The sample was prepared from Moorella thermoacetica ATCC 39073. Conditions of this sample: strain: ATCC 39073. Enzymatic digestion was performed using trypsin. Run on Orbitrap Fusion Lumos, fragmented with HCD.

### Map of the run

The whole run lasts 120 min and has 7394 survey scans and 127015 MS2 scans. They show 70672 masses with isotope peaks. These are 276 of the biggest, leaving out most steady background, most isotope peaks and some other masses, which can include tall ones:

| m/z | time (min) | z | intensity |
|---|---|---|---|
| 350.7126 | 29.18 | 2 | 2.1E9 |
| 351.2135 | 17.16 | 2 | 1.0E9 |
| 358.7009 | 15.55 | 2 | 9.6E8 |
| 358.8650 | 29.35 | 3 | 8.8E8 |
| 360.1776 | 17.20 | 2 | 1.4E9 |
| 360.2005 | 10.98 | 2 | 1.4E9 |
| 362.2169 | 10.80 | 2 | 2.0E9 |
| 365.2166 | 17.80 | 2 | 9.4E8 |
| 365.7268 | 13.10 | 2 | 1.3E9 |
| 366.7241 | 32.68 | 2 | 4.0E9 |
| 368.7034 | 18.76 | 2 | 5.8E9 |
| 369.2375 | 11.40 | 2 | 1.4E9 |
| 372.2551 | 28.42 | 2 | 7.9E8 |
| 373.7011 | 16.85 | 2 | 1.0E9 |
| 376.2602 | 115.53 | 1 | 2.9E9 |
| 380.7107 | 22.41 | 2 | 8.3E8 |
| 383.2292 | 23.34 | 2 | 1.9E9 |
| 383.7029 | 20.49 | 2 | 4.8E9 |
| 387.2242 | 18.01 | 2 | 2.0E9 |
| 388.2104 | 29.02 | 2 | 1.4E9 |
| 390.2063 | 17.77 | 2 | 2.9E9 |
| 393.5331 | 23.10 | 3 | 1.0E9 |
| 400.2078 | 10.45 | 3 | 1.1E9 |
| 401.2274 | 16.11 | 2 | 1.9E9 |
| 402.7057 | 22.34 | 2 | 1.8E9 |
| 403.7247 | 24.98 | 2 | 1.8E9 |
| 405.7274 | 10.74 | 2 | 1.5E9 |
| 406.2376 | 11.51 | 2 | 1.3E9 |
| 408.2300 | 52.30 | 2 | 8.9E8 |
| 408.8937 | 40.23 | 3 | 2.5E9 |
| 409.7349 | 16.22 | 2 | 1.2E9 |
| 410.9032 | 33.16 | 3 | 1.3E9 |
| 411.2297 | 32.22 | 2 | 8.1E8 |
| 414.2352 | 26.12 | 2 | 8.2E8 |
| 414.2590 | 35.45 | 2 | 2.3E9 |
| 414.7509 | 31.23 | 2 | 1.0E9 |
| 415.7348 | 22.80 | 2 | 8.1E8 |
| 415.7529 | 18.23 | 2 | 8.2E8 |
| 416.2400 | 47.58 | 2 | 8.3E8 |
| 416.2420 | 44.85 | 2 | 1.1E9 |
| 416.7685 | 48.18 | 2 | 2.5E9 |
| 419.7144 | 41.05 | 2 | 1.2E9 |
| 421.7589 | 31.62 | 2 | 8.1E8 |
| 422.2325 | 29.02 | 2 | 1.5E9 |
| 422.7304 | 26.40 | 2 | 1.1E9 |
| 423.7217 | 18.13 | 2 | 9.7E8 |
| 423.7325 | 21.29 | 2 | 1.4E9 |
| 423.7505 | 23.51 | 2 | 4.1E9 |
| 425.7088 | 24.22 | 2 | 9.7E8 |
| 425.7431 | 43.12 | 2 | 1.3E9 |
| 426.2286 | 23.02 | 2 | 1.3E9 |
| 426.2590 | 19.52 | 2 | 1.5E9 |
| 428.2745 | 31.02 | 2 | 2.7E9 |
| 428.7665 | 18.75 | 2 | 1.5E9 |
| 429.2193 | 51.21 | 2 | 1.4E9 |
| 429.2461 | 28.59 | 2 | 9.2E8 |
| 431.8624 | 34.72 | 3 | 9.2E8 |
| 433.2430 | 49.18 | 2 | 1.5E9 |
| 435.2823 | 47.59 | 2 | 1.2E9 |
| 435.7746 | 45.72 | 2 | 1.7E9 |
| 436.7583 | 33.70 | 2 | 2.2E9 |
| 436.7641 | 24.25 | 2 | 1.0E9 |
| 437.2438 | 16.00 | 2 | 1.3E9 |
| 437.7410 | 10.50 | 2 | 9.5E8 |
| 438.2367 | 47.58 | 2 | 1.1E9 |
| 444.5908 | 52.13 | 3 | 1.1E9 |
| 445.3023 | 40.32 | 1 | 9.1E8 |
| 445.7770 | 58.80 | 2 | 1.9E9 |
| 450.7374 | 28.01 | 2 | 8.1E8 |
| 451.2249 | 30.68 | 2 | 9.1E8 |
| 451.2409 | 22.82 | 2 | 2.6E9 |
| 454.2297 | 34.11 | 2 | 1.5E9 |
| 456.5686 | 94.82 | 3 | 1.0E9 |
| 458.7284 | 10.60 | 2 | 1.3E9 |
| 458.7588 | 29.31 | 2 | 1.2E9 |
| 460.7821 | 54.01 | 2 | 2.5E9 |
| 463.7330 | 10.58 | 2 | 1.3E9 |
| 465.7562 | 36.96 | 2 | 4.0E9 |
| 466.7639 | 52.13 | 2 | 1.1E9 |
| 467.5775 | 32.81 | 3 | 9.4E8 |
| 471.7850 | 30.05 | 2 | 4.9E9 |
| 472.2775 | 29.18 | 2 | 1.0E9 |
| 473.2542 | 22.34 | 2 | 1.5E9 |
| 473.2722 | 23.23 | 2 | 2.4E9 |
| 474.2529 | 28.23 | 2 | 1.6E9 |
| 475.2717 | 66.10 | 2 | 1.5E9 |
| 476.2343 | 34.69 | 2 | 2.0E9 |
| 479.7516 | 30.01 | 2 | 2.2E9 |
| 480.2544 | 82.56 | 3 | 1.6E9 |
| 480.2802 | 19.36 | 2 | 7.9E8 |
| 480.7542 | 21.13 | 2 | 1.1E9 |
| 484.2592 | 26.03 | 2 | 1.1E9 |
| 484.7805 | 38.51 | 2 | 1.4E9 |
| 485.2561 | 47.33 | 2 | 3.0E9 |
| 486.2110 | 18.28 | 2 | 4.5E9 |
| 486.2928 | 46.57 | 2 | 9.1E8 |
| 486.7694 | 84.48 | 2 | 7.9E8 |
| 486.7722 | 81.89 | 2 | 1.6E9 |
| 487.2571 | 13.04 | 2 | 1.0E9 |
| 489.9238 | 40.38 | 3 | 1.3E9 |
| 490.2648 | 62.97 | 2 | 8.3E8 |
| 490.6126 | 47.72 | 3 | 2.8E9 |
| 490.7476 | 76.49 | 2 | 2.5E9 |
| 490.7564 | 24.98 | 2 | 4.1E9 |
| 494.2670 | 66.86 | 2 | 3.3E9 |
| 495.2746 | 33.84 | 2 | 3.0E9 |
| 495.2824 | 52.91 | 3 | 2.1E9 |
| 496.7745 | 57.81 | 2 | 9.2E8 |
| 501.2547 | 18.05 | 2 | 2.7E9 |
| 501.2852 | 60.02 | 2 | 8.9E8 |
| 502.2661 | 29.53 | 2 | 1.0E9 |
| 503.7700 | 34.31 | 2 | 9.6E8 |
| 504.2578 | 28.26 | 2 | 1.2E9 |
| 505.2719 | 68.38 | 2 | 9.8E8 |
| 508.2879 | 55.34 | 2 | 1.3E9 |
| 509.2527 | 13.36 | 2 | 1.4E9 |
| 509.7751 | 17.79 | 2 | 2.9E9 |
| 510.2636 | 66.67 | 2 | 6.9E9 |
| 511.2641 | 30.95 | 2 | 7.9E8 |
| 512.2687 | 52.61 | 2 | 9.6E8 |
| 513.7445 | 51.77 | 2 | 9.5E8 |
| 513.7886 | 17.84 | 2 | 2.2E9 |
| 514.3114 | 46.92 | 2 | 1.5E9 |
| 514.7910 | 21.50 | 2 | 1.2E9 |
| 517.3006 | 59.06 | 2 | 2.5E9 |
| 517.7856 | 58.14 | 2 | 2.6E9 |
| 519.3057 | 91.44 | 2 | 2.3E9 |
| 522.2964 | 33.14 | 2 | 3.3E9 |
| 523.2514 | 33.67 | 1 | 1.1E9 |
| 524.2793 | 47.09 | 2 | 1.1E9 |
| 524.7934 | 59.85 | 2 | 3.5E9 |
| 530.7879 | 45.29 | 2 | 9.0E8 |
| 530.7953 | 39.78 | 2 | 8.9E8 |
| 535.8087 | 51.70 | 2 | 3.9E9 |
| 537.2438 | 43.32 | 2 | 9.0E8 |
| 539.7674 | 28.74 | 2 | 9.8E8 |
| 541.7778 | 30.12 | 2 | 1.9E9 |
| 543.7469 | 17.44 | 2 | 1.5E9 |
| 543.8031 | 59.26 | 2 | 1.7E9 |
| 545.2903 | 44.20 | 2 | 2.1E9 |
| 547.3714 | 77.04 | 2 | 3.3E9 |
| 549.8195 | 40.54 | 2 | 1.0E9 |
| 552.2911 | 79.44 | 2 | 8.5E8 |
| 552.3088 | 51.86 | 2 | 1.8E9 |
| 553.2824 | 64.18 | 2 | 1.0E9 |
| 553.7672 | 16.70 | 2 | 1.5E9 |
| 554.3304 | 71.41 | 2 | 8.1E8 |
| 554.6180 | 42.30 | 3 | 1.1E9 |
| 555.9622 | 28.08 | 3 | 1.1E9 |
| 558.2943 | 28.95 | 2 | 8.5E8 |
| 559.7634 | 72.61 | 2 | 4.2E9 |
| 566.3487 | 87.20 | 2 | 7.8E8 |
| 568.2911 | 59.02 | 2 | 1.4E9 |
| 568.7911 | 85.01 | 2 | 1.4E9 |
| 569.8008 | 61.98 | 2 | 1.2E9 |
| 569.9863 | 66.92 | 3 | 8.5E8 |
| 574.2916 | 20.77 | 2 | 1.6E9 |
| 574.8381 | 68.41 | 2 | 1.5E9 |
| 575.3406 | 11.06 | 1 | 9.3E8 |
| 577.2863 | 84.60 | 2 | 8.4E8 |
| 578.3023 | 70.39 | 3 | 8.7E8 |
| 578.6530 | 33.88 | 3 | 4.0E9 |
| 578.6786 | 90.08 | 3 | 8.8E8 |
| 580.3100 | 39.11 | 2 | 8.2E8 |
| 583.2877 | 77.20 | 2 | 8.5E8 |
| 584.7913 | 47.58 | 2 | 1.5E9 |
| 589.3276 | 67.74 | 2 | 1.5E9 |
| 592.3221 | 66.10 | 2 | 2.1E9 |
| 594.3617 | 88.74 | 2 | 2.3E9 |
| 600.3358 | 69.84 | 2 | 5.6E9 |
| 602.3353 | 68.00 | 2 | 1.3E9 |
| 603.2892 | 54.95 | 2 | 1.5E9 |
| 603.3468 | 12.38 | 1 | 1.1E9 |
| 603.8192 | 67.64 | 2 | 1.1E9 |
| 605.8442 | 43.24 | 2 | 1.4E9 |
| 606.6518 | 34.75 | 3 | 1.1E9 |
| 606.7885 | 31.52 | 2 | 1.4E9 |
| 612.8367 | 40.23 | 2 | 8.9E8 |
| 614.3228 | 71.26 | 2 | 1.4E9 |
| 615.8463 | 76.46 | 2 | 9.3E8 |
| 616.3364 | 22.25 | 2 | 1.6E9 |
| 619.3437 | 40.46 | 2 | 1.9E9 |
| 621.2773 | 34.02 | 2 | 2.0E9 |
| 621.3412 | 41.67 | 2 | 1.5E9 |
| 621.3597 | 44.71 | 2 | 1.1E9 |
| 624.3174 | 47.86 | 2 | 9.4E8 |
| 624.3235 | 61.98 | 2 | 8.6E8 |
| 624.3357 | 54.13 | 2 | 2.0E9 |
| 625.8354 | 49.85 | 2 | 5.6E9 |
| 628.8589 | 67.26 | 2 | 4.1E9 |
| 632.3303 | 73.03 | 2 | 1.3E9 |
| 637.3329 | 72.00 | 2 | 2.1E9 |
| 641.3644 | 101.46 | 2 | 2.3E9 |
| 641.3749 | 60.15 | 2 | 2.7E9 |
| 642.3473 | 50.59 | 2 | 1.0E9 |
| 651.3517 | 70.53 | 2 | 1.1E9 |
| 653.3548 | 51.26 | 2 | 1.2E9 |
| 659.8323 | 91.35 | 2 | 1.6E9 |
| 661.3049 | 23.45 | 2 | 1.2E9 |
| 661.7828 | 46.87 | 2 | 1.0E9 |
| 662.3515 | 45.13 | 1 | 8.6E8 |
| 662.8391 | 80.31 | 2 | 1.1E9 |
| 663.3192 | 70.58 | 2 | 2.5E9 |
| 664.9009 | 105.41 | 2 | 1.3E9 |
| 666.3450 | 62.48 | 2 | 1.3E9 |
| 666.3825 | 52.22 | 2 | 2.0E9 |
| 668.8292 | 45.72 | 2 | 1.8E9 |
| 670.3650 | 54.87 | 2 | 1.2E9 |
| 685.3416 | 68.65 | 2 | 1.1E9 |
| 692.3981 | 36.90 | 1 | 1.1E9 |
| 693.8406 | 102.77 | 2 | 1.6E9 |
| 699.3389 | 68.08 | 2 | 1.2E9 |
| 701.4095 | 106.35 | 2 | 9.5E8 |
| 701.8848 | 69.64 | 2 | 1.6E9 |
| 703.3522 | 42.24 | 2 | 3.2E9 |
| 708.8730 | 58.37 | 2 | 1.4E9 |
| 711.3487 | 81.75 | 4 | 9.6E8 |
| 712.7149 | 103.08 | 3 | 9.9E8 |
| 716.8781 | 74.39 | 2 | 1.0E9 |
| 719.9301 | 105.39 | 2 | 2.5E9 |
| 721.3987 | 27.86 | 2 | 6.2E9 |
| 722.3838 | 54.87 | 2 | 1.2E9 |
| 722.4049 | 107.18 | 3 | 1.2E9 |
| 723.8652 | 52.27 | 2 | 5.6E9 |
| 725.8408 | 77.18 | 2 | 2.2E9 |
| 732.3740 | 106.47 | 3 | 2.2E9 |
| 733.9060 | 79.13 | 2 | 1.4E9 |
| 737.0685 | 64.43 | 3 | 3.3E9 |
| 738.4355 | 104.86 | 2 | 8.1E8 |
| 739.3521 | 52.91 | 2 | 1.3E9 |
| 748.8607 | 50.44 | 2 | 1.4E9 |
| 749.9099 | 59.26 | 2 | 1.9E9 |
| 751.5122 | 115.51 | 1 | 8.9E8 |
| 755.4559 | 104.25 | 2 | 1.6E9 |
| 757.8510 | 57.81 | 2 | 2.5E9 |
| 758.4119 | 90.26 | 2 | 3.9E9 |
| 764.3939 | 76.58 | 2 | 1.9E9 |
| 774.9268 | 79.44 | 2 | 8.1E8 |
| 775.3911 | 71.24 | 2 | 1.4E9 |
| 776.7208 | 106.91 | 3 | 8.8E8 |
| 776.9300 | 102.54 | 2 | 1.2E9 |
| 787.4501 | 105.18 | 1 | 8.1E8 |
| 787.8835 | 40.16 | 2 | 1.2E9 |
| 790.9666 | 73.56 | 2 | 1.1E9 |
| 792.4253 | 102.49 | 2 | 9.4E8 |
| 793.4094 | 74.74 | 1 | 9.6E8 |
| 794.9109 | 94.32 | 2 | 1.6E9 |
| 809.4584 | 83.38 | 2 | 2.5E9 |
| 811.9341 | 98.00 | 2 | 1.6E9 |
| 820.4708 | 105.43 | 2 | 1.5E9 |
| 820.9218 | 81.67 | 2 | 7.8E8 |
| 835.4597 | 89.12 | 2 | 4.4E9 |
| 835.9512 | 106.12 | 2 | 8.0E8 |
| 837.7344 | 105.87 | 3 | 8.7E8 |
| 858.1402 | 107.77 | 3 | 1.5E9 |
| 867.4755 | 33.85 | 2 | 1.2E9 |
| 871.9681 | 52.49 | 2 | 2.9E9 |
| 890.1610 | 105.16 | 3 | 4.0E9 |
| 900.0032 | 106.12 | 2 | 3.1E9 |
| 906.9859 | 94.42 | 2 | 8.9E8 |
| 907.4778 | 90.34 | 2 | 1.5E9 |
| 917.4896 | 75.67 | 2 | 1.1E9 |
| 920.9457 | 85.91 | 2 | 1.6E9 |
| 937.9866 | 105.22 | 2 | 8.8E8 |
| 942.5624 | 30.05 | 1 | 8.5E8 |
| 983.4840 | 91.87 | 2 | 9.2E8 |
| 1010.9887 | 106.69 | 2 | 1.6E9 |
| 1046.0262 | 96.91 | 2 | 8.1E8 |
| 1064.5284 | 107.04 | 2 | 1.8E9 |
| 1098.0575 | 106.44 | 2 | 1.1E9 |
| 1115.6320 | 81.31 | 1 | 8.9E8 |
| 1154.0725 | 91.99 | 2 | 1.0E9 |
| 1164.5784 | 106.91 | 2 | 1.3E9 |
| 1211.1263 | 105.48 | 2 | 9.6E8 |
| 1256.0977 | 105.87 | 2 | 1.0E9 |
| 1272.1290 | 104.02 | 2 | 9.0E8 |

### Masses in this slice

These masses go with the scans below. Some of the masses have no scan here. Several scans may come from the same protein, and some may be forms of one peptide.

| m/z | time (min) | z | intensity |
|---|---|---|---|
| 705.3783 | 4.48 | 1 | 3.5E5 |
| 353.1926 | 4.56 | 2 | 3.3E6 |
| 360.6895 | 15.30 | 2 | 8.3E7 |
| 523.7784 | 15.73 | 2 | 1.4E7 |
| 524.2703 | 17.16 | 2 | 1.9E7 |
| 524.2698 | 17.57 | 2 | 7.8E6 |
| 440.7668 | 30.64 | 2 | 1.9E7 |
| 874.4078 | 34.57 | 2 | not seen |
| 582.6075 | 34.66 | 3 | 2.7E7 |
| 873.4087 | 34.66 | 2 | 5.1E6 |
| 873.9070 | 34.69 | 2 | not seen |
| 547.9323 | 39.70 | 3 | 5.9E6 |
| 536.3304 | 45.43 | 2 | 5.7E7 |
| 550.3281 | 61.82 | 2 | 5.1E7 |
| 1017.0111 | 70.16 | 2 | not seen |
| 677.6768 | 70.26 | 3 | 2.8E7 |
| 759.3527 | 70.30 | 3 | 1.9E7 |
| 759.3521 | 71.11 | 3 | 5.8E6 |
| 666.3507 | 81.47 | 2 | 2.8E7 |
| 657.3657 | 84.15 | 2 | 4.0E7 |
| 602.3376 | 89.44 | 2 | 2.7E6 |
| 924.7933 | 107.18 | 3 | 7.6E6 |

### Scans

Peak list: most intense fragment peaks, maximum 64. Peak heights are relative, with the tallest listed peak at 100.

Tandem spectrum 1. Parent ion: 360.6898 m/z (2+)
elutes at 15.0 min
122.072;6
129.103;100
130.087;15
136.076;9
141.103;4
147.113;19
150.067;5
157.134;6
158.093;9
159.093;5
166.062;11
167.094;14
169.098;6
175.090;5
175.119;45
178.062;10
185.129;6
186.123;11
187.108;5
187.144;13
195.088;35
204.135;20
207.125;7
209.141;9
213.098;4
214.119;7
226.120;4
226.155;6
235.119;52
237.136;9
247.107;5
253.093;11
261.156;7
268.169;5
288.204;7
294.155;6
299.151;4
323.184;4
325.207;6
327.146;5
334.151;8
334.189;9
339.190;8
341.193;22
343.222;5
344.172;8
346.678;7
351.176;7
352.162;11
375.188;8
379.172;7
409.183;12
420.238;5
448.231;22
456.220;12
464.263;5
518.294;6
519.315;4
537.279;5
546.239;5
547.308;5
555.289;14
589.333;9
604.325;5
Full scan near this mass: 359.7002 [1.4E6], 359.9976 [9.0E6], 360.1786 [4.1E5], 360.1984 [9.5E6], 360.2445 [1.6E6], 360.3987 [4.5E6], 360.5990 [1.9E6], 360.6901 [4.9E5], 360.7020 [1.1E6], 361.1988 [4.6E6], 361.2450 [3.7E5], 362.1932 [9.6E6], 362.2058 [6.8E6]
Assigned peaks: y1-H2O 129.103, y1-NH3 130.087, y1 147.113, a2 175.090, y2-H2O 186.123, y2-NH3 187.108, y2 204.135, y3 261.156, y5 518.294, y6 589.333
Potential peptides:
* MAKEGGK	more likely than not, 80%

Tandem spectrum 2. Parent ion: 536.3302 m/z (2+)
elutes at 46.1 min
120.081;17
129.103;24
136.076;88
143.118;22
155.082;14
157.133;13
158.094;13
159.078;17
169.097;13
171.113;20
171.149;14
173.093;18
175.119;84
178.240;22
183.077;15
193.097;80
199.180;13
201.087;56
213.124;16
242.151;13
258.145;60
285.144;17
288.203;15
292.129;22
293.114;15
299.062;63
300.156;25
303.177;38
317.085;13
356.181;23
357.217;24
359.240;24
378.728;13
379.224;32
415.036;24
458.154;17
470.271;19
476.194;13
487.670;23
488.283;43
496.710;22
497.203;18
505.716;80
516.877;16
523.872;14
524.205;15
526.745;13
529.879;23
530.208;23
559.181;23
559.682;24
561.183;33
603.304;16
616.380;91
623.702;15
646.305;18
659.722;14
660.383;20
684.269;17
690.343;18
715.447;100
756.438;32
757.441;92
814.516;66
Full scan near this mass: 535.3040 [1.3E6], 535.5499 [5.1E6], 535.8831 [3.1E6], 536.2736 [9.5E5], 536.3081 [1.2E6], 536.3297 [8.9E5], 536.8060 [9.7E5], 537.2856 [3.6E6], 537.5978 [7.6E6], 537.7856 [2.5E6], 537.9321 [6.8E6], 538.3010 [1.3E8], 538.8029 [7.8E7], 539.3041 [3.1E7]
Assigned peaks: y1-NH3 158.094, b2 159.078, y1 175.119, b3 258.145, b4 357.217, y3 359.240, y6 616.380, y7 715.447, y8 814.516
Potential peptides:
* SAVVVGTVLAR	almost certain, 99%

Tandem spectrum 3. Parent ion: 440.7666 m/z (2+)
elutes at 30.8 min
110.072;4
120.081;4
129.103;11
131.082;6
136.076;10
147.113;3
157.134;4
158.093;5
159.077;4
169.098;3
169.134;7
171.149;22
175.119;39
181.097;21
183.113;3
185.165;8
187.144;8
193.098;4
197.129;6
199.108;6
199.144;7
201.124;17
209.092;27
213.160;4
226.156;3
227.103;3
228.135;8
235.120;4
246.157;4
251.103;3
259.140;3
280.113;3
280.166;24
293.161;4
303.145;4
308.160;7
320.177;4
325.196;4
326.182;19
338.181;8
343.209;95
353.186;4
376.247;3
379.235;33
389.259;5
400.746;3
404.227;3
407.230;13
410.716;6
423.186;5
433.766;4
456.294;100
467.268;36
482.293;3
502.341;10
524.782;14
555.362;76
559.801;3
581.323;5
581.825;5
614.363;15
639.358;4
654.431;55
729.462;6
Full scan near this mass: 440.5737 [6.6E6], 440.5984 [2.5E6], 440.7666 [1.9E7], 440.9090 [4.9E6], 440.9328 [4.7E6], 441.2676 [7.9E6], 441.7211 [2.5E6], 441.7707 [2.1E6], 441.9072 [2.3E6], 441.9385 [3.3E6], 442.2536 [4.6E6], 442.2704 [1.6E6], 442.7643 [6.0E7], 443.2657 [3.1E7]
Assigned peaks: y1-NH3 158.093, int(PA) 169.098, int(PV-CO) 169.134, int(VV-CO) 171.149, y1 175.119, int(VL-CO) 185.165, int(PV) 197.129, a2 199.108, int(VV) 199.144, b2-H2O 209.092, int(VL) 213.160, b2 227.103, y2 246.157, b3-H2O 308.160, y3-H2O 325.196, y3-NH3 326.182, y3 343.209, y7²⁺ 376.247, b4-H2O 407.230, y4 456.294, y5 555.362, y6 654.431
Potential peptides:
* EPVVLPAR	almost certain, 99%

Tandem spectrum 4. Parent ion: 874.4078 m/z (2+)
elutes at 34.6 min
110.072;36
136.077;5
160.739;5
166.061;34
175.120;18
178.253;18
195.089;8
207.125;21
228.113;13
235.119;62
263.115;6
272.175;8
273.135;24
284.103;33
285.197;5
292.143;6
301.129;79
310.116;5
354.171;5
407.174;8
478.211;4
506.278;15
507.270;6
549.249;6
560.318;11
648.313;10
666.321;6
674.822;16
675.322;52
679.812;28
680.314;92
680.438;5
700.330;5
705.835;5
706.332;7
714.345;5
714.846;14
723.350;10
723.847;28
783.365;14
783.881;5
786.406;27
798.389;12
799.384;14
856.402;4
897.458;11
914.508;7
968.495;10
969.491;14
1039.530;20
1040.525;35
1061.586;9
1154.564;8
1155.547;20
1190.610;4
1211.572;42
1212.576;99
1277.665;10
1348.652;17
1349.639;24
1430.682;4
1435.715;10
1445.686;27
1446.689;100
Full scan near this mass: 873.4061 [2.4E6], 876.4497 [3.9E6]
Assigned peaks: imm. H 110.072, imm. Y 136.077, y1 175.120, a2 273.135, int(PHG) 292.143, b2 301.129, int(HGD) 310.116, int(PHGDA) 478.211, y4 506.278, int(PHGDAA) 549.249, y12-NH3²⁺ 666.321, y12²⁺ 674.822, y12²⁺+i 675.322, y13-H2O²⁺ 714.345, y13-NH3²⁺ 714.846, y13²⁺ 723.350, y13²⁺+i 723.847, y14-NH3²⁺ 783.365, y6 798.389, y7 897.458, y8 968.495, y8+i 969.491, y9 1039.530, y9+i 1040.525, y10 1154.564, y11 1211.572, y11+i 1212.576, y12 1348.652, y13 1445.686, y13+i 1446.689
Potential peptides:
* YHPHGDAAVYETMVR isolated at M+2	almost certain, 99%

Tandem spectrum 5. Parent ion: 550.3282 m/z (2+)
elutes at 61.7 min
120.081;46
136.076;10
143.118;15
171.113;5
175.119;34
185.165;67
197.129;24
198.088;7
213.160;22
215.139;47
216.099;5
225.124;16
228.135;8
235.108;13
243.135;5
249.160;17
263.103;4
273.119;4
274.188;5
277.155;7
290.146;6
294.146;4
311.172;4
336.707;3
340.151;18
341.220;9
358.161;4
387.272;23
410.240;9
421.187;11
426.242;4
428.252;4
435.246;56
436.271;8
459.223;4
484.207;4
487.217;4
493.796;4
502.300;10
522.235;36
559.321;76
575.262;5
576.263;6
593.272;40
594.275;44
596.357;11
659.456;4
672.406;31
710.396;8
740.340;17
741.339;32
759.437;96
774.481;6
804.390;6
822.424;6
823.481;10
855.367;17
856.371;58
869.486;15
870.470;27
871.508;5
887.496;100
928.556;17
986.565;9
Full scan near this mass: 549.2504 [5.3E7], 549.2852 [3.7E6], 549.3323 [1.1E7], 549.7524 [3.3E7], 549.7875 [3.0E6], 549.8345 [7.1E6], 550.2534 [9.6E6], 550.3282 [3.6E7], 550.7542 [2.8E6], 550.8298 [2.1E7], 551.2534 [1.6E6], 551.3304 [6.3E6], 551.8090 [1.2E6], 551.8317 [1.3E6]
Assigned peaks: int(IG-CO) 143.118, int(IG) 171.113, y1 175.119, a2 185.165, int(QS-H2O) 198.088, b2 213.160, int(QS) 216.099, int(VQ) 228.135, y2 274.188, y6²⁺ 336.707, b3 341.220, y3 387.272, b4-H2O 410.240, b4 428.252, y8-H2O²⁺ 435.246, y4 502.300, y5 559.321, y6 672.406, y7 759.437, y8-H2O 869.486, y8-NH3 870.470, y8 887.496, y9 986.565
Potential peptides:
* LVQSIGDLVR	almost certain, 99%
Apparently also in the isolation window: ELDFATMDR/2 at m/z 549.25, with b2 243.135, y2 290.146, b3 358.161, y3 421.187, y4 522.235, y5 593.272, y6 740.340, y7 855.367

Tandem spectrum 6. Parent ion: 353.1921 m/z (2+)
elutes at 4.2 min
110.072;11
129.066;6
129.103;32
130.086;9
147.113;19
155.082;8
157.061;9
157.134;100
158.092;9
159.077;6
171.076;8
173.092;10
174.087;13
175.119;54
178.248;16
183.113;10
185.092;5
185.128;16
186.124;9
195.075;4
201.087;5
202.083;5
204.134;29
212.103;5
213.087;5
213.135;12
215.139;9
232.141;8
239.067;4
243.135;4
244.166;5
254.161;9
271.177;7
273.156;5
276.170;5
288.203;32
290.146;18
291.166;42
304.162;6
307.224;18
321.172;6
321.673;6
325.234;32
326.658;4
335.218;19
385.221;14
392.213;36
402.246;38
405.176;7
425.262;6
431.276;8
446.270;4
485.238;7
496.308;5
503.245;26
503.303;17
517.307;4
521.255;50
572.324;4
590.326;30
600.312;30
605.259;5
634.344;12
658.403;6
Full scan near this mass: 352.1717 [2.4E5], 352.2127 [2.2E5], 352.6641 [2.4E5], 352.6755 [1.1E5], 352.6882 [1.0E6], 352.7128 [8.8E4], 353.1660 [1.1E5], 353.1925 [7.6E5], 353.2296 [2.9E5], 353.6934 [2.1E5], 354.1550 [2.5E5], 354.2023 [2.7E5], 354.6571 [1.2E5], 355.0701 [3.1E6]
Assigned peaks: y1-H2O 129.103, y1-NH3 130.086, y1 147.113, a2 157.134, b2 185.128, y2-H2O 186.124, y2 204.134, y3-H2O 273.156, y3 291.166, y4 392.213, y5-H2O 503.245, y5 521.255, y6 634.344
Potential peptides:
* ALETSGK	almost certain, 99%

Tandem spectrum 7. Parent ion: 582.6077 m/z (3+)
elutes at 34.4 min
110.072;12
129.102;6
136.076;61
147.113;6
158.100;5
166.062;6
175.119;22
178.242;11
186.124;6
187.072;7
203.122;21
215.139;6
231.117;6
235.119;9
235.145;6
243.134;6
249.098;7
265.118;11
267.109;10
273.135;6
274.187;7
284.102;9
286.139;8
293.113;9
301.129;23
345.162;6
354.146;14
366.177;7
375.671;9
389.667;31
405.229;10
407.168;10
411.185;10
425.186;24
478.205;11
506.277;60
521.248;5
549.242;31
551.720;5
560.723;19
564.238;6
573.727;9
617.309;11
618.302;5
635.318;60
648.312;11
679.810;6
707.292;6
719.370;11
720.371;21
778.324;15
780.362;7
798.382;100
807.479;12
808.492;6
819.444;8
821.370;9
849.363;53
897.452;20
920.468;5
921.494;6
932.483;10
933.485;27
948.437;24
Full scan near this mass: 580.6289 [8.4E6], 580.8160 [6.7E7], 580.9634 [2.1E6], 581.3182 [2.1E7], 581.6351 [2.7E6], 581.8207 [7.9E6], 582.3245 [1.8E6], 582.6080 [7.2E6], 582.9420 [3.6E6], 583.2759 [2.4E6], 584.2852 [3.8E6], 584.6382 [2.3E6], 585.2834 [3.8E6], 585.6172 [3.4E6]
Assigned peaks: imm. H 110.072, imm. Y 136.076, y1 175.119, int(DA) 187.072, int(MV-CO) 203.122, int(MV) 231.117, int(HP) 235.119, int(YE-CO) 265.118, a2 273.135, y2 274.187, int(YE) 293.113, b2 301.129, b6²⁺ 354.146, b7²⁺ 389.667, y3 405.229, int(PHGD) 407.168, b8²⁺ 425.186, int(PHGDA) 478.205, y4 506.277, int(PHGDAA) 549.242, y5-H2O 617.309, y5 635.318, b6 707.292, b7 778.324, y6-H2O 780.362, y6 798.382, a8 821.370, b8 849.363, y7 897.452, b9 948.437
Potential peptides:
* YHPHGDAAVYETMVR	almost certain, 99%

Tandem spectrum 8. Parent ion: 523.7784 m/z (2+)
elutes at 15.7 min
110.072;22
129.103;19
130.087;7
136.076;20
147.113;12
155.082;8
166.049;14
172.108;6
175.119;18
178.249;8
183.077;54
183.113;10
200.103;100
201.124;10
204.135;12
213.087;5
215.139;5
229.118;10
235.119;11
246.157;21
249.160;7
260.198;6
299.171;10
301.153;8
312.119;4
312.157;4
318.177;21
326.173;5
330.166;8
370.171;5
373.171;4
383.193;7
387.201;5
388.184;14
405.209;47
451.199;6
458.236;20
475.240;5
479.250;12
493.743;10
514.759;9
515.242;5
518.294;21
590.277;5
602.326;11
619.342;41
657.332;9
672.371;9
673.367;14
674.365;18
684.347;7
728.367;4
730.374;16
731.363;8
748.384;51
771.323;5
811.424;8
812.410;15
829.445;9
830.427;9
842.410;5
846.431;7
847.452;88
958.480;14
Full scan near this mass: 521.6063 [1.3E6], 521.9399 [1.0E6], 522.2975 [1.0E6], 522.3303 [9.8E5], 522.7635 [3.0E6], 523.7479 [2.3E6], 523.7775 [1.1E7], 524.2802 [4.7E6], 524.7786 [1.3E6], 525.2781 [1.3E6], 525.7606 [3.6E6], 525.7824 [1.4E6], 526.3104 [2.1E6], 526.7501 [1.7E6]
Assigned peaks: y1-H2O 129.103, y1-NH3 130.087, y1 147.113, a2 172.108, b2-NH3 183.077, int(LS-H2O) 183.113, b2 200.103, int(LS) 201.124, y2 204.135, int(TL) 215.139, int(VE) 229.118, b3 299.171, y3-NH3 301.153, int(VET-H2O) 312.157, y3 318.177, int(VET) 330.166, y4-H2O 387.201, y4-NH3 388.184, y4 405.209, y9-H2O²⁺ 479.250, y5 518.294, y6 619.342, y7-H2O 730.374, y7-NH3 731.363, y7 748.384, y8-H2O 829.445, y8-NH3 830.427, y8 847.452, y9-NH3 958.480
Potential peptides:
* AQVETLSNGK	almost certain, 99%

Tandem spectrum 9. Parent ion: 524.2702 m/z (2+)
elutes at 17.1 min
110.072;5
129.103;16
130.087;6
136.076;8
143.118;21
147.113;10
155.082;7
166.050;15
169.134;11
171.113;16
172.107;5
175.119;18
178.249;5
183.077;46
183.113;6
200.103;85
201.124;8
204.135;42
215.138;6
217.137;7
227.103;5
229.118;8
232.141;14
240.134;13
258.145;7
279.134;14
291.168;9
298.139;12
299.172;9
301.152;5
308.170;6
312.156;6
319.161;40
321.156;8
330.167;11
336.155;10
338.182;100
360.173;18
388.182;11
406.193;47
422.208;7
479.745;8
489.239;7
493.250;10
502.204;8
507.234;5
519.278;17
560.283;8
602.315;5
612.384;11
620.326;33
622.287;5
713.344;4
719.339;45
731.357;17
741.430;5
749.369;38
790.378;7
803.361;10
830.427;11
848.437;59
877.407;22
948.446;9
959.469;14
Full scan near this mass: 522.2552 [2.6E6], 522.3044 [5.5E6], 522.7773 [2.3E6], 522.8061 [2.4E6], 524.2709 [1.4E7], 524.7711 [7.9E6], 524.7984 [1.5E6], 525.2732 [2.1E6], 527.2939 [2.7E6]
Compared with scan 8, the neutral mass is about 0.98 Da heavier. The peaks in common include scan 8's b2, b3, y1 and y2. Shifted by that mass: that scan's y3 to 319.161, y4 to 406.193, y5 to 519.278, y6 to 620.326, y7 to 749.369.
Assigned peaks: y1-H2O 129.103, y1-NH3 130.087, y1 147.113, a2 172.107, b2-NH3 183.077, int(LS-H2O) 183.113, b2 200.103, int(LS) 201.124, y2 204.135, int(TL) 215.138, int(VE) 229.118, b3 299.172, y3-H2O 301.152, int(VET-H2O) 312.156, y3 319.161, int(VET) 330.167, y4-H2O 388.182, y4 406.193, y9-H2O²⁺ 479.745, y5 519.278, y6-H2O 602.315, y6 620.326, y7-H2O 731.357, y7 749.369, y8-H2O 830.427, y8 848.437, y9-NH3 959.469
Potential peptides:
* AQVETLSN[+0.9840]GK	almost certain, 99%

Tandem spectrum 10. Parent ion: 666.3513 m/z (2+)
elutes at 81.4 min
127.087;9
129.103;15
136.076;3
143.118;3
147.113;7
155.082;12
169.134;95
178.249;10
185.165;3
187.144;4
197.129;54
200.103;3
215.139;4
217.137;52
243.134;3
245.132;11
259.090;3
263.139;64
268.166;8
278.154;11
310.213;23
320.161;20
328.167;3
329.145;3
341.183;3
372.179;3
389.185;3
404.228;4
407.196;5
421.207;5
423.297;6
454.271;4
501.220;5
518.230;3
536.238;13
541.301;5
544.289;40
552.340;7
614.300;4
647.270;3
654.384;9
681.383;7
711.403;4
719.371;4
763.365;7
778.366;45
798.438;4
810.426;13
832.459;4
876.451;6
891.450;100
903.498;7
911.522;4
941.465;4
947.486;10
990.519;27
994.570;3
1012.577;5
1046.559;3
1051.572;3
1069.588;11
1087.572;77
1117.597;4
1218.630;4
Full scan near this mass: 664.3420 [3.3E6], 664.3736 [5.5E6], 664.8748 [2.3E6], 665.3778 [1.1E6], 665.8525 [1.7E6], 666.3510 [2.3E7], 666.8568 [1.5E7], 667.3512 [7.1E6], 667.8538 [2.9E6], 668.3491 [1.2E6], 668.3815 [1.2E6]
Assigned peaks: y1-H2O 129.103, y1 147.113, int(PV-CO) 169.134, int(PV) 197.129, a2 217.137, int(LE) 243.134, b2 245.132, y2 278.154, int(PVI) 310.213, int(MPV) 328.167, int(LEE) 372.179, y3-H2O 389.185, y3 407.196, int(PVIL) 423.297, int(LEEE) 501.220, y4-H2O 518.230, y4 536.238, y9²⁺ 544.289, int(PVILE) 552.340, y5-H2O 647.270, int(PVILEE) 681.383, y6 778.366, y7 891.450, y8 990.519, y9 1087.572
Potential peptides:
* IMPVILEEEMK	almost certain, 99%
Apparently also in the isolation window: ITAVAIMADAVEK/2 at m/z 666.37, with b2 215.139, y7 763.365, y8 876.451, y9 947.486, y10 1046.559, y11 1117.597

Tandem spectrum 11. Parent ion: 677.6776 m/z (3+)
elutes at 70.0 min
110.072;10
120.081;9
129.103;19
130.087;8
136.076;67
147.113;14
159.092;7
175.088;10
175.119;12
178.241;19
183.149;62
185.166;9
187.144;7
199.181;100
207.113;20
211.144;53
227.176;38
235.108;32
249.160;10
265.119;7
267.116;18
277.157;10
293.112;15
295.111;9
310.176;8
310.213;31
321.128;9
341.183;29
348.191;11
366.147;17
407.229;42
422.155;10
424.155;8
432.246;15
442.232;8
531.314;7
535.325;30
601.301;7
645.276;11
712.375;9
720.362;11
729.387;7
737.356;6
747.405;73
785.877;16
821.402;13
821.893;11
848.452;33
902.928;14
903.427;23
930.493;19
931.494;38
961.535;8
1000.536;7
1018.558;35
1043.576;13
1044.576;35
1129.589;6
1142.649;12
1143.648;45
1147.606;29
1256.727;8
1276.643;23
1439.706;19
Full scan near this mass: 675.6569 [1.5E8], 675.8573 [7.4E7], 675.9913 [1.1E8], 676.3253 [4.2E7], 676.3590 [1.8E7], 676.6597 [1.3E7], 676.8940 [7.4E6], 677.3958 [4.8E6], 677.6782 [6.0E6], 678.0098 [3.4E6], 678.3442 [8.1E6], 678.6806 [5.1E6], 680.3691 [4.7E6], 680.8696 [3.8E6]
Assigned peaks: y1-H2O 129.103, y1-NH3 130.087, imm. Y 136.076, y1 147.113, a2 199.181, int(YA-CO) 207.113, b2 227.176, int(YA) 235.108, int(LY-CO) 249.160, int(YE-CO) 265.119, int(MY-CO) 267.116, int(LY) 277.157, int(YE) 293.112, int(MY) 295.111, y2 310.176, int(PDK) 341.183, int(LYA) 348.191, int(YAM) 366.147, y3 407.229, int(YEE) 422.155, int(MYE) 424.155, int(TPDK) 442.232, y4 535.325, int(PDKPY) 601.301, y12²⁺ 720.362, y6-H2O 729.387, y6 747.405, y13²⁺ 785.877, y14²⁺ 821.402, y7 848.452, y15²⁺ 902.928, y15²⁺+i 903.427, y8 961.535, y9 1018.558, y10-H2O 1129.589, y10 1147.606, y11 1276.643, y12 1439.706
Potential peptides:
* ILYAMYEEGLTPDKPYK	almost certain, 99%

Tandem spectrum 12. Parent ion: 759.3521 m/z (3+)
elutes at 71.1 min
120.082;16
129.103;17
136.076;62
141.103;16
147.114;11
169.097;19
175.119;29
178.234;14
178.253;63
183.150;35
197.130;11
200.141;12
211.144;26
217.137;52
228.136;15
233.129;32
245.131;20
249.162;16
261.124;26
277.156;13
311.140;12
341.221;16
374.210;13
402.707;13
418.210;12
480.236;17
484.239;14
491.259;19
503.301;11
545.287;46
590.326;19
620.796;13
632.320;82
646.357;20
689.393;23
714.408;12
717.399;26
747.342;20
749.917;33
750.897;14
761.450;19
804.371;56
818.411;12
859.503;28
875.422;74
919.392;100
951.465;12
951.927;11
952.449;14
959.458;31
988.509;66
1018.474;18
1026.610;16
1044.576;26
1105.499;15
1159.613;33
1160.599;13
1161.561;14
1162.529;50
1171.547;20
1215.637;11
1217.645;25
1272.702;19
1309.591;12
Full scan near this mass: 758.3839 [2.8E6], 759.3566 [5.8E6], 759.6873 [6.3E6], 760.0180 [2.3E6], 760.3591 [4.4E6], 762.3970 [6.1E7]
Assigned peaks: imm. F 120.082, imm. Y 136.076, y1 175.119, a2 233.129, b2 261.124, b3 374.210, b8-H2O²⁺ 418.210, b9²⁺ 484.239, y5 545.287, b12-H2O²⁺ 620.796, y6 632.320, y7 747.342, y8 804.371, y9 919.392, y19²⁺ 951.927, y10 1018.474, y11 1105.499, y12 1162.529, b11 1171.547, y13 1309.591
Potential peptides:
* YPLIDGHGNFGSVDGDSPAAMR	almost certain, 99%
Apparently also in the isolation window: FGVNIIGGDTVSSPR/2 at m/z 759.90, with y6 646.357, y9 875.422, y10 988.509, b12 1160.599, y12 1215.637

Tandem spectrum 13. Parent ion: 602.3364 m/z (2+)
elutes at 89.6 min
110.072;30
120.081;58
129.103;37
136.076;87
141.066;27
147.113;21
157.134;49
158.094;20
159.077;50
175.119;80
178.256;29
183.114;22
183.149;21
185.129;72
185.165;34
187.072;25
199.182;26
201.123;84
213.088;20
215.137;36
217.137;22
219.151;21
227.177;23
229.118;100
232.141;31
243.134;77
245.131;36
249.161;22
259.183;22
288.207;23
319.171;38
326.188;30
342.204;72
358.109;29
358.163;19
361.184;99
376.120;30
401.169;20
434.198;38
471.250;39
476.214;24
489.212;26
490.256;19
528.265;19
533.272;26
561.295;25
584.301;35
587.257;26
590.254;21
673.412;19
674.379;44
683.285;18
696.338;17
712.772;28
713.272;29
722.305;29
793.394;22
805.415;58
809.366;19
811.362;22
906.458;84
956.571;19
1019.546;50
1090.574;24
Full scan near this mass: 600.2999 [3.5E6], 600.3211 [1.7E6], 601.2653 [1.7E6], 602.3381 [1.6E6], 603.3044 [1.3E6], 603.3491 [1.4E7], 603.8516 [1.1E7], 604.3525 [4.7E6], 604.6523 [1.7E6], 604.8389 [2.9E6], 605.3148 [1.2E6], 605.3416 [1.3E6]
Assigned peaks: y1-H2O 129.103, y1 147.113, a2 157.134, b2 185.129, y4 490.256, y5 561.295, y6 674.379, y7 805.415, y8 906.458, y9 1019.546, y10 1090.574
Potential peptides:
* LALTMLADIDK	almost certain, 99%

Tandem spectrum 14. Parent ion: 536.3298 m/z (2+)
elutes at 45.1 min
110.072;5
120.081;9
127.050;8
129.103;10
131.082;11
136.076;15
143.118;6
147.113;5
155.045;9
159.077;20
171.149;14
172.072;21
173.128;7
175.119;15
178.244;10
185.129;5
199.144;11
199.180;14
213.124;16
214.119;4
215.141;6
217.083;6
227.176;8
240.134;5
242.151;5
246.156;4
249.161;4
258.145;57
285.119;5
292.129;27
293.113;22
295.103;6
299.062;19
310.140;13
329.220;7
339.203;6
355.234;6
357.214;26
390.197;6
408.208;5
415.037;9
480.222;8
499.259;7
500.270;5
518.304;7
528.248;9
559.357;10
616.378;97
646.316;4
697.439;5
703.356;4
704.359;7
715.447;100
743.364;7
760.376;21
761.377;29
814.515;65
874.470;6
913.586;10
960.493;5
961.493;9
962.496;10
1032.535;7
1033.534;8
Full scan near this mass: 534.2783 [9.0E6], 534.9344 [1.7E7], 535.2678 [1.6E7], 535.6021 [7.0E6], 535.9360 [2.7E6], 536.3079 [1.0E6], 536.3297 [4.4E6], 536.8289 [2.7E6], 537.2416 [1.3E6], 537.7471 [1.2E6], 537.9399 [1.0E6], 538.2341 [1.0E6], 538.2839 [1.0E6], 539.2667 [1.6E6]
The same precursor as scan 2. The peaks in common include that scan's b2, b3, b4, y1, y6, y7 and y8.
Assigned peaks: a2 131.082, b2 159.077, int(VV-CO) 171.149, y1 175.119, int(LA) 185.129, int(VV) 199.144, b3-H2O 240.134, y2 246.156, b3 258.145, a4 329.220, b4-H2O 339.203, int(VVVG) 355.234, b4 357.214, y5 559.357, y6 616.378, y7-H2O 697.439, y7 715.447, y8 814.515, y9 913.586
Potential peptides:
* SAVVVGTVLAR	almost certain, 99%
Apparently also in the isolation window: GNASEIASIGGFGGHTK/3 at m/z 534.93, with y1 147.113, b2 172.072, y5 499.259, y7 703.356, y8 760.376, y10 960.493

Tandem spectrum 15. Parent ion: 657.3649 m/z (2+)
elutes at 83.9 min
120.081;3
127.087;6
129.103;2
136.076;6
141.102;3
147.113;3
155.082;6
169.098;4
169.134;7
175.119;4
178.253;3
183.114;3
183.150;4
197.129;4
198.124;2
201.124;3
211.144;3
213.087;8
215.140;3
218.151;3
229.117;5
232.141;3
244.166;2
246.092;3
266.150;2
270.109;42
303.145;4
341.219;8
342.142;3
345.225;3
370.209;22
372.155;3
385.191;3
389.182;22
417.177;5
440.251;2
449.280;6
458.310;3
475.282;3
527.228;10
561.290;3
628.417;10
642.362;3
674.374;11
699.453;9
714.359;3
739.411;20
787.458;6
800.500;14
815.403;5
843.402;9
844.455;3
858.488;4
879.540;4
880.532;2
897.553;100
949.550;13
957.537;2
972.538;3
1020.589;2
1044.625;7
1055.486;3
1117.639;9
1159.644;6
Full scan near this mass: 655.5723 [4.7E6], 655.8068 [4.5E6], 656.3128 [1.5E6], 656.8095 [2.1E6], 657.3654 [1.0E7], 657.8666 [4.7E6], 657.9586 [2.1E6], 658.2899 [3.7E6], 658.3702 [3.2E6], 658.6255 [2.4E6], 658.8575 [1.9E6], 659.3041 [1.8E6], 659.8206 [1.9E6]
Assigned peaks: imm. F 120.081, a2 127.087, b2 155.082, y1 175.119, int(PD) 213.087, y2 232.141, b3 270.109, y3 345.225, a4 389.182, b4 417.177, int(PTAGL) 440.251, y9²⁺ 449.280, y4 458.310, y6 628.417, y7 699.453, y8 800.500, y9-H2O 879.540, y9-NH3 880.532, y9 897.553, y10 1044.625, y11 1159.644
Potential peptides:
* GPDFPTAGLIIGR	almost certain, 99%

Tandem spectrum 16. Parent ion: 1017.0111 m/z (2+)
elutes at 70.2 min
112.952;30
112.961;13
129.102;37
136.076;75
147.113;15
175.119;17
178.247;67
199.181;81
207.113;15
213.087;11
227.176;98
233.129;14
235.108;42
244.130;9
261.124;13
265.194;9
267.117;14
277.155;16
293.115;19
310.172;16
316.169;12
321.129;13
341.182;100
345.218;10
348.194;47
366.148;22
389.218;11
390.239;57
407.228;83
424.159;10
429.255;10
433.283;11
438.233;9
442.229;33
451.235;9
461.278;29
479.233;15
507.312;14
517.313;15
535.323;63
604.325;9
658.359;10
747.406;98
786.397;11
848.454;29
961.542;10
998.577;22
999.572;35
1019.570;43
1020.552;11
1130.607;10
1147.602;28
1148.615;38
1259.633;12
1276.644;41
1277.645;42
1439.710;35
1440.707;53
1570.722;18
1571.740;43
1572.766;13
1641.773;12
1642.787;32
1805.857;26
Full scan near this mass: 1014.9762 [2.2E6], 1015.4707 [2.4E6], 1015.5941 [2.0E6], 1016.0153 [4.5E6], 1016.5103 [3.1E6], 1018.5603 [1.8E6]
Assigned peaks: y1-H2O 129.102, imm. Y 136.076, y1 147.113, a2 199.181, int(YA-CO) 207.113, int(PD) 213.087, b2 227.176, int(PY-CO) 233.129, int(YA) 235.108, int(DK) 244.130, int(PY) 261.124, int(LY) 277.155, int(YE) 293.115, y2 310.172, int(PDK) 341.182, int(LYA) 348.194, int(YAM) 366.148, y3-H2O 389.218, b3 390.239, y3 407.228, a4 433.283, int(PDKP) 438.233, int(TPDK) 442.229, b4 461.278, int(LYAM) 479.233, y4-H2O 517.313, y4 535.323, y6 747.406, y7 848.454, y8 961.542, y10 1147.602, y10+i 1148.615, y11-NH3 1259.633, y11 1276.644, y11+i 1277.645, y12 1439.710, y12+i 1440.707, y14 1641.773, y14+i 1642.787
Potential peptides:
* ILYAMYEEGLTPDKPYK isolated at M+2	almost certain, 99%

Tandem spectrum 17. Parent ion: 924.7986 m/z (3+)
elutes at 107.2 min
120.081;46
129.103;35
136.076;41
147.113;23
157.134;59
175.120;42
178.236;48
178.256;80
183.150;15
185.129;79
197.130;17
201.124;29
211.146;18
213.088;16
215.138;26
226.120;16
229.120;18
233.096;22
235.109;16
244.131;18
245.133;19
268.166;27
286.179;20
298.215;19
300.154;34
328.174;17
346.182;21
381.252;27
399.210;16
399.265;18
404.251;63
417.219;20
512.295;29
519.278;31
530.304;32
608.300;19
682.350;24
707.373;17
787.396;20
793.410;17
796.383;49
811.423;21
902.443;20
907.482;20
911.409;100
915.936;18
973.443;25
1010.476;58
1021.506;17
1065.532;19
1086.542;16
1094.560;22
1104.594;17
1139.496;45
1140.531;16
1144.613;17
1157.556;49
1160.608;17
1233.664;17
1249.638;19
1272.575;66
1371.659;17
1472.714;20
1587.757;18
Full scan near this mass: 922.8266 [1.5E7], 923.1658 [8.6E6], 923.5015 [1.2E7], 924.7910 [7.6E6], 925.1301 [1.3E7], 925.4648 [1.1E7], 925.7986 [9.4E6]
Assigned peaks: imm. F 120.081, y1-H2O 129.103, imm. Y 136.076, y1 147.113, a2 157.134, b2 185.129, int(LT-H2O) 197.130, int(TV) 201.124, int(LT) 215.138, int(DI) 229.120, int(TM) 233.096, int(DK) 244.131, int(ML) 245.133, int(ALT-H2O) 268.166, int(ALT) 286.179, b3 298.215, int(LAD) 300.154, int(LTM) 346.182, b4-H2O 381.252, b4 399.265, y4 404.251, int(ALTM) 417.219, b5-H2O 512.295, y5 519.278, b5 530.304, y6 682.350, y7 796.383, b8-H2O 811.423, y8 911.409, y16²⁺ 915.936, y9 1010.476, y10-NH3 1140.531, y10 1157.556, y11 1272.575, y12 1371.659, y13 1472.714, y14 1587.757
Potential peptides:
* LALTMLADIDKDTVDFVDNYDGSLK	almost certain, 99%

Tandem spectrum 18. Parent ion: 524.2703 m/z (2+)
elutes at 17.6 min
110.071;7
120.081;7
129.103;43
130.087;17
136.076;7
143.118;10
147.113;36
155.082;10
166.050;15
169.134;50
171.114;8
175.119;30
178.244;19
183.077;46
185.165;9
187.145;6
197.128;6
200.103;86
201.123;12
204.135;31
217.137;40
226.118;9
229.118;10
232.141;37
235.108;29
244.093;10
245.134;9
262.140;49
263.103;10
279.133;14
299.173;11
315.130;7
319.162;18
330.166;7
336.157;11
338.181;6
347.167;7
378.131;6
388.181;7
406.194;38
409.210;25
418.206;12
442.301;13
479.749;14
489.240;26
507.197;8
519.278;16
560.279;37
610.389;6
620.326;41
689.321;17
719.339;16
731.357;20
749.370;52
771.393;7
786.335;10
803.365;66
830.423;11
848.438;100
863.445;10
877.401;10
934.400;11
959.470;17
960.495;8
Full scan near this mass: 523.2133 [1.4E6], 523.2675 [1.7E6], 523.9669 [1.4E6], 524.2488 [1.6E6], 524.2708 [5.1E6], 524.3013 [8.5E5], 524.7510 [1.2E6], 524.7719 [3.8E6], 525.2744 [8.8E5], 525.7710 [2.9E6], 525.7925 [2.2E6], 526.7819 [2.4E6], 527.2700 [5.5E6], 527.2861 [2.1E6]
Same precursor as scan 9. Shared peaks include scan 9's y1, y2, y3, y4, y5, y6, y7 and y8.
Assigned peaks: y1-H2O 129.103, y1-NH3 130.087, y1 147.113, b2-NH3 183.077, b2 200.103, int(LS) 201.123, y2 204.135, int(VE) 229.118, b3 299.173, y3 319.162, int(VET) 330.166, y4-H2O 388.181, y4 406.194, y9-H2O²⁺ 479.749, y5 519.278, y6 620.326, y7-H2O 731.357, y7 749.370, y8-H2O 830.423, y8 848.438, y9-NH3 959.470
Potential peptides:
* AQVETLSN[+0.9840]GK	almost certain, 99%

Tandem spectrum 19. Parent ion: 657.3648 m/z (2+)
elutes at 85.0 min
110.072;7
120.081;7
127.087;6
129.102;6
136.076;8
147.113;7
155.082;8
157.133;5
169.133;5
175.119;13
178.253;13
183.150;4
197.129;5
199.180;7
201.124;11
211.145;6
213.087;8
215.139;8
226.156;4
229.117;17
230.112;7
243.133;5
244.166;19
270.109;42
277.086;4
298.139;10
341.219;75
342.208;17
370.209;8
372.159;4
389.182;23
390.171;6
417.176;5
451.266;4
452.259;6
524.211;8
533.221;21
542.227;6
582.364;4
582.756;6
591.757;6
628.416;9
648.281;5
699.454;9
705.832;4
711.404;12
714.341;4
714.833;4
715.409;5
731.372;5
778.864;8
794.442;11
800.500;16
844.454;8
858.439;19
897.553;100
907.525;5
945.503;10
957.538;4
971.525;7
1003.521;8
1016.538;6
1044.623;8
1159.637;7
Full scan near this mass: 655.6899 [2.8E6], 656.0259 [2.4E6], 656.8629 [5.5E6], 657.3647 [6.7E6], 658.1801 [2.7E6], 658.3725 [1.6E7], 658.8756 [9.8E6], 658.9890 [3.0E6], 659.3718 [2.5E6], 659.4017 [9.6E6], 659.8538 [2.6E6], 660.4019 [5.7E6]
The same precursor as scan 15. The peaks in common include scan 15's b4, y1, y6, y7, y8, y9, y10 and y11.
Assigned peaks: imm. F 120.081, a2 127.087, b2 155.082, y1 175.119, int(TAG) 230.112, b3 270.109, a4 389.182, b4 417.176, y6 628.416, y7 699.454, y8 800.500, y9 897.553, y10 1044.623, y11 1159.637
Potential peptides:
* GPDFPTAGLIIGR	almost certain, 99%
Apparently also in the isolation window: LDLLM[+15.9949]EIQPPK/2 at m/z 656.86, with y1 147.113, b2 229.117, y2 244.166, y3 341.219, y5 582.364, y6 711.404, b7 844.454, y7 858.439, y8 971.525

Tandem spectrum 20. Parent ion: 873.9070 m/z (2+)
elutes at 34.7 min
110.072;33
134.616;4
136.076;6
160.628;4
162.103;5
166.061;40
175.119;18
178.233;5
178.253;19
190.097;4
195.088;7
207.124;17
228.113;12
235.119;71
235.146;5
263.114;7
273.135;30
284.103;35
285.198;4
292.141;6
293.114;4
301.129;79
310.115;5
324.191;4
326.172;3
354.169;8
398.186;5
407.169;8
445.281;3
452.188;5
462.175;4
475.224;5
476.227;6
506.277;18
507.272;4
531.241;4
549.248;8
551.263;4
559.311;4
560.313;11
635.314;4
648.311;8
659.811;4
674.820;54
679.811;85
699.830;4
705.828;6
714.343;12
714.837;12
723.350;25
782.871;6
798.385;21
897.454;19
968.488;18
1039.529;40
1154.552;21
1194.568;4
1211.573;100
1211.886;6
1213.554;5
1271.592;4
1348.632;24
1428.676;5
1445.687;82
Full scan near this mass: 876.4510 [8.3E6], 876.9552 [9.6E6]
Assigned peaks: imm. H 110.072, imm. Y 136.076, y1 175.119, int(HG) 195.088, int(HP-CO) 207.124, int(HP) 235.119, a2 273.135, int(PHG) 292.141, int(YE) 293.114, b2 301.129, int(HGD) 310.115, b3 398.186, int(PHGD) 407.169, y4 506.277, y5 635.314, y12²⁺ 674.820, y13-H2O²⁺ 714.343, y13-NH3²⁺ 714.837, y13²⁺ 723.350, y14-H2O²⁺ 782.871, y6 798.385, y7 897.454, y8 968.488, y9 1039.529, y10 1154.552, y11 1211.573, y12 1348.632, y13 1445.687
Potential peptides:
* YHPHGDAAVYETMVR isolated at M+1	almost certain, 99%

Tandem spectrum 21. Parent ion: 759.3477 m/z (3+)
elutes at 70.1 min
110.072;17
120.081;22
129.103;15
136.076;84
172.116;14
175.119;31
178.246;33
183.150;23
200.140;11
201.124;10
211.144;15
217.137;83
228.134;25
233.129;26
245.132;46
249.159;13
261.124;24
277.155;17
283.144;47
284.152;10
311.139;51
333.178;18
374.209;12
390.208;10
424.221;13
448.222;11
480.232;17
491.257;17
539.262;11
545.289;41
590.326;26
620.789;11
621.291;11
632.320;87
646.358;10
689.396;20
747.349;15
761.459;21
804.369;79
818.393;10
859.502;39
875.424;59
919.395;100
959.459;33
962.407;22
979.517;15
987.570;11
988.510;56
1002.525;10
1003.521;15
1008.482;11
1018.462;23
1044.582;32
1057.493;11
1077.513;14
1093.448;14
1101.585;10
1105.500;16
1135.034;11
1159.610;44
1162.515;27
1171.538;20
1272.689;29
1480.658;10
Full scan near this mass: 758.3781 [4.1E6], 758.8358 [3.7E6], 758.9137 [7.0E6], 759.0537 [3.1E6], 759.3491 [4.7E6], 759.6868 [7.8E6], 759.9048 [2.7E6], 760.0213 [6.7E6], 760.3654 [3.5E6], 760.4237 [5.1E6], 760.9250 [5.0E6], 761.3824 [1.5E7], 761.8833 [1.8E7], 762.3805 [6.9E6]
The same precursor as scan 12. Recurring here: scan 12's y5, y6, y7, y8, y9, y10, y11 and y12.
Assigned peaks: imm. H 110.072, imm. F 120.081, imm. Y 136.076, y1 175.119, a2 233.129, b2 261.124, b3 374.209, y5 545.289, b12-H2O²⁺ 620.789, b12-NH3²⁺ 621.291, y6 632.320, y7 747.349, y8 804.369, y9 919.395, y20²⁺ 1008.482, y10 1018.462, y11 1105.500, y12 1162.515, y15 1480.658
Potential peptides:
* YPLIDGHGNFGSVDGDSPAAMR	highly likely, 90%

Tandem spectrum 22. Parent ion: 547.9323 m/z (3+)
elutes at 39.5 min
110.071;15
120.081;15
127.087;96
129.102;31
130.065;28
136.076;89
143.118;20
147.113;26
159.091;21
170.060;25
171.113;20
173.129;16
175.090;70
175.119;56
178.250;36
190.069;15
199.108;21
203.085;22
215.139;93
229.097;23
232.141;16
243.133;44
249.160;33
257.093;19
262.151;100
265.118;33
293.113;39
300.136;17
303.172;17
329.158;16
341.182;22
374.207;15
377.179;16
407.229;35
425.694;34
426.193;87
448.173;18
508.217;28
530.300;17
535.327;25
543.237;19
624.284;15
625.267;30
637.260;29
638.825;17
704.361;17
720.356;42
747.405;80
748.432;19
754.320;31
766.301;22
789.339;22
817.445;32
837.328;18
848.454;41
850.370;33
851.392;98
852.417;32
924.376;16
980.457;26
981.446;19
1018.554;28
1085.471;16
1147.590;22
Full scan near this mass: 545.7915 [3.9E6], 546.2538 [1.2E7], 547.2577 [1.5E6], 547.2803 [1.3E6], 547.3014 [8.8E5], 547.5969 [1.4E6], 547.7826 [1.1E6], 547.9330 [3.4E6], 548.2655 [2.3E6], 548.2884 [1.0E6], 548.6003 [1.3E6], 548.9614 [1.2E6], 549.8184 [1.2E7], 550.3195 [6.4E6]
Against scan 11, this peptide measures about 389.24 Da lighter. Recurring here: scan 11's y1, y3, y4, y6, y7, y9, y10 and y12²⁺.
Assigned peaks: y1-H2O 129.102, imm. Y 136.076, y1 147.113, a2 175.090, b2 203.085, int(PDK) 341.182, y6²⁺ 374.207, y3 407.229, y4 535.327, y11²⁺ 638.825, y12²⁺ 720.356, y6 747.405, y7 848.454, y9 1018.554, y10 1147.590
Potential peptides:
* AMYEEGLTPDKPYK	almost certain, 99%

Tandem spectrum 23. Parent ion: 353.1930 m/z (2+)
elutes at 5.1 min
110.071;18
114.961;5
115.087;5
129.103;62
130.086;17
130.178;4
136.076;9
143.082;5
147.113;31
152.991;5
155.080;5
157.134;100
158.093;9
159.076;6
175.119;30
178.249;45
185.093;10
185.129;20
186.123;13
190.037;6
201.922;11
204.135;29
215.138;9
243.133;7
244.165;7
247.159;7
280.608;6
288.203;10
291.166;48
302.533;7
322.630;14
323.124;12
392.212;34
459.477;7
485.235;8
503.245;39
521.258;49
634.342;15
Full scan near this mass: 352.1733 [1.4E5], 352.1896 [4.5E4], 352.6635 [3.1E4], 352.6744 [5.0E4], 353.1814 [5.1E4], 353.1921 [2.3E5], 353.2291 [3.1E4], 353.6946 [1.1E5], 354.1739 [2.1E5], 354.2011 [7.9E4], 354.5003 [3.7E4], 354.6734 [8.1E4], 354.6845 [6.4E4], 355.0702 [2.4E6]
The same precursor as scan 6. Shared peaks include scan 6's b2, y1, y2, y3, y4, y5 and y6.
Assigned peaks: y1-H2O 129.103, y1-NH3 130.086, y1 147.113, a2 157.134, b2 185.129, y2-H2O 186.123, y2 204.135, int(LE-CO) 215.138, int(LE) 243.133, y3 291.166, y4 392.212, y5-H2O 503.245, y5 521.258, y6 634.342
Potential peptides:
* ALETSGK	almost certain, 99%

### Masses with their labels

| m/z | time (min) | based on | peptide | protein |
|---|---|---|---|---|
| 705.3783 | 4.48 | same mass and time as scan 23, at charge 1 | ALETSGK | gyrA |
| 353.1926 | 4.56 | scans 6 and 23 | ALETSGK | gyrA |
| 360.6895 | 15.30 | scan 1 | MAKEGGK (uncertain) | gyrA, if the peptide is right |
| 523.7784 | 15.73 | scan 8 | AQVETLSNGK | gyrA |
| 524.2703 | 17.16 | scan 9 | AQVETLSN[+0.9840]GK | gyrA |
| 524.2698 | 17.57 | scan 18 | AQVETLSN[+0.9840]GK | gyrA |
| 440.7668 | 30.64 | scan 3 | EPVVLPAR | gyrA |
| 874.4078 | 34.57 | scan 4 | YHPHGDAAVYETMVR isolated at M+2 | gyrA |
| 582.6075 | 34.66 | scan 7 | YHPHGDAAVYETMVR | gyrA |
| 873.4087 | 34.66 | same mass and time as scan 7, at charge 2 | YHPHGDAAVYETMVR | gyrA |
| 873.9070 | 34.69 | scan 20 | YHPHGDAAVYETMVR isolated at M+1 | gyrA |
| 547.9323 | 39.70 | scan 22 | AMYEEGLTPDKPYK | gyrA |
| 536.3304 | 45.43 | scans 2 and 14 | SAVVVGTVLAR | gyrA |
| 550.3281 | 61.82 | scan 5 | LVQSIGDLVR | gyrA |
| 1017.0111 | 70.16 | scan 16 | ILYAMYEEGLTPDKPYK isolated at M+2 | gyrA |
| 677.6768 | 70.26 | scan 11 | ILYAMYEEGLTPDKPYK | gyrA |
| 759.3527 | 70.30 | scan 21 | YPLIDGHGNFGSVDGDSPAAMR | gyrA |
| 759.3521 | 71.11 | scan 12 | YPLIDGHGNFGSVDGDSPAAMR | gyrA |
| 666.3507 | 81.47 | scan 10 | IMPVILEEEMK | gyrA |
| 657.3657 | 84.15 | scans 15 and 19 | GPDFPTAGLIIGR | gyrA |
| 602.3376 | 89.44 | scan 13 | LALTMLADIDK | gyrA |
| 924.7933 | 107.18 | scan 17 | LALTMLADIDKDTVDFVDNYDGSLK | gyrA |

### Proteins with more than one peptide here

- Scans 2, 3, 4, 5, 6, 7, 8, 9, 10, 11, 12, 13, 14, 15, 16, 17, 18, 19, 20, 21, 22 and 23: 13 peptides of DNA gyrase subunit A (gyrA, Q2RMJ1). These scans cover residues 10-27, 57-73, 75-100, 109-130, 139-171, 223-235, 255-264 and 281-290 of its 814 residues. Scan 1 may belong here too.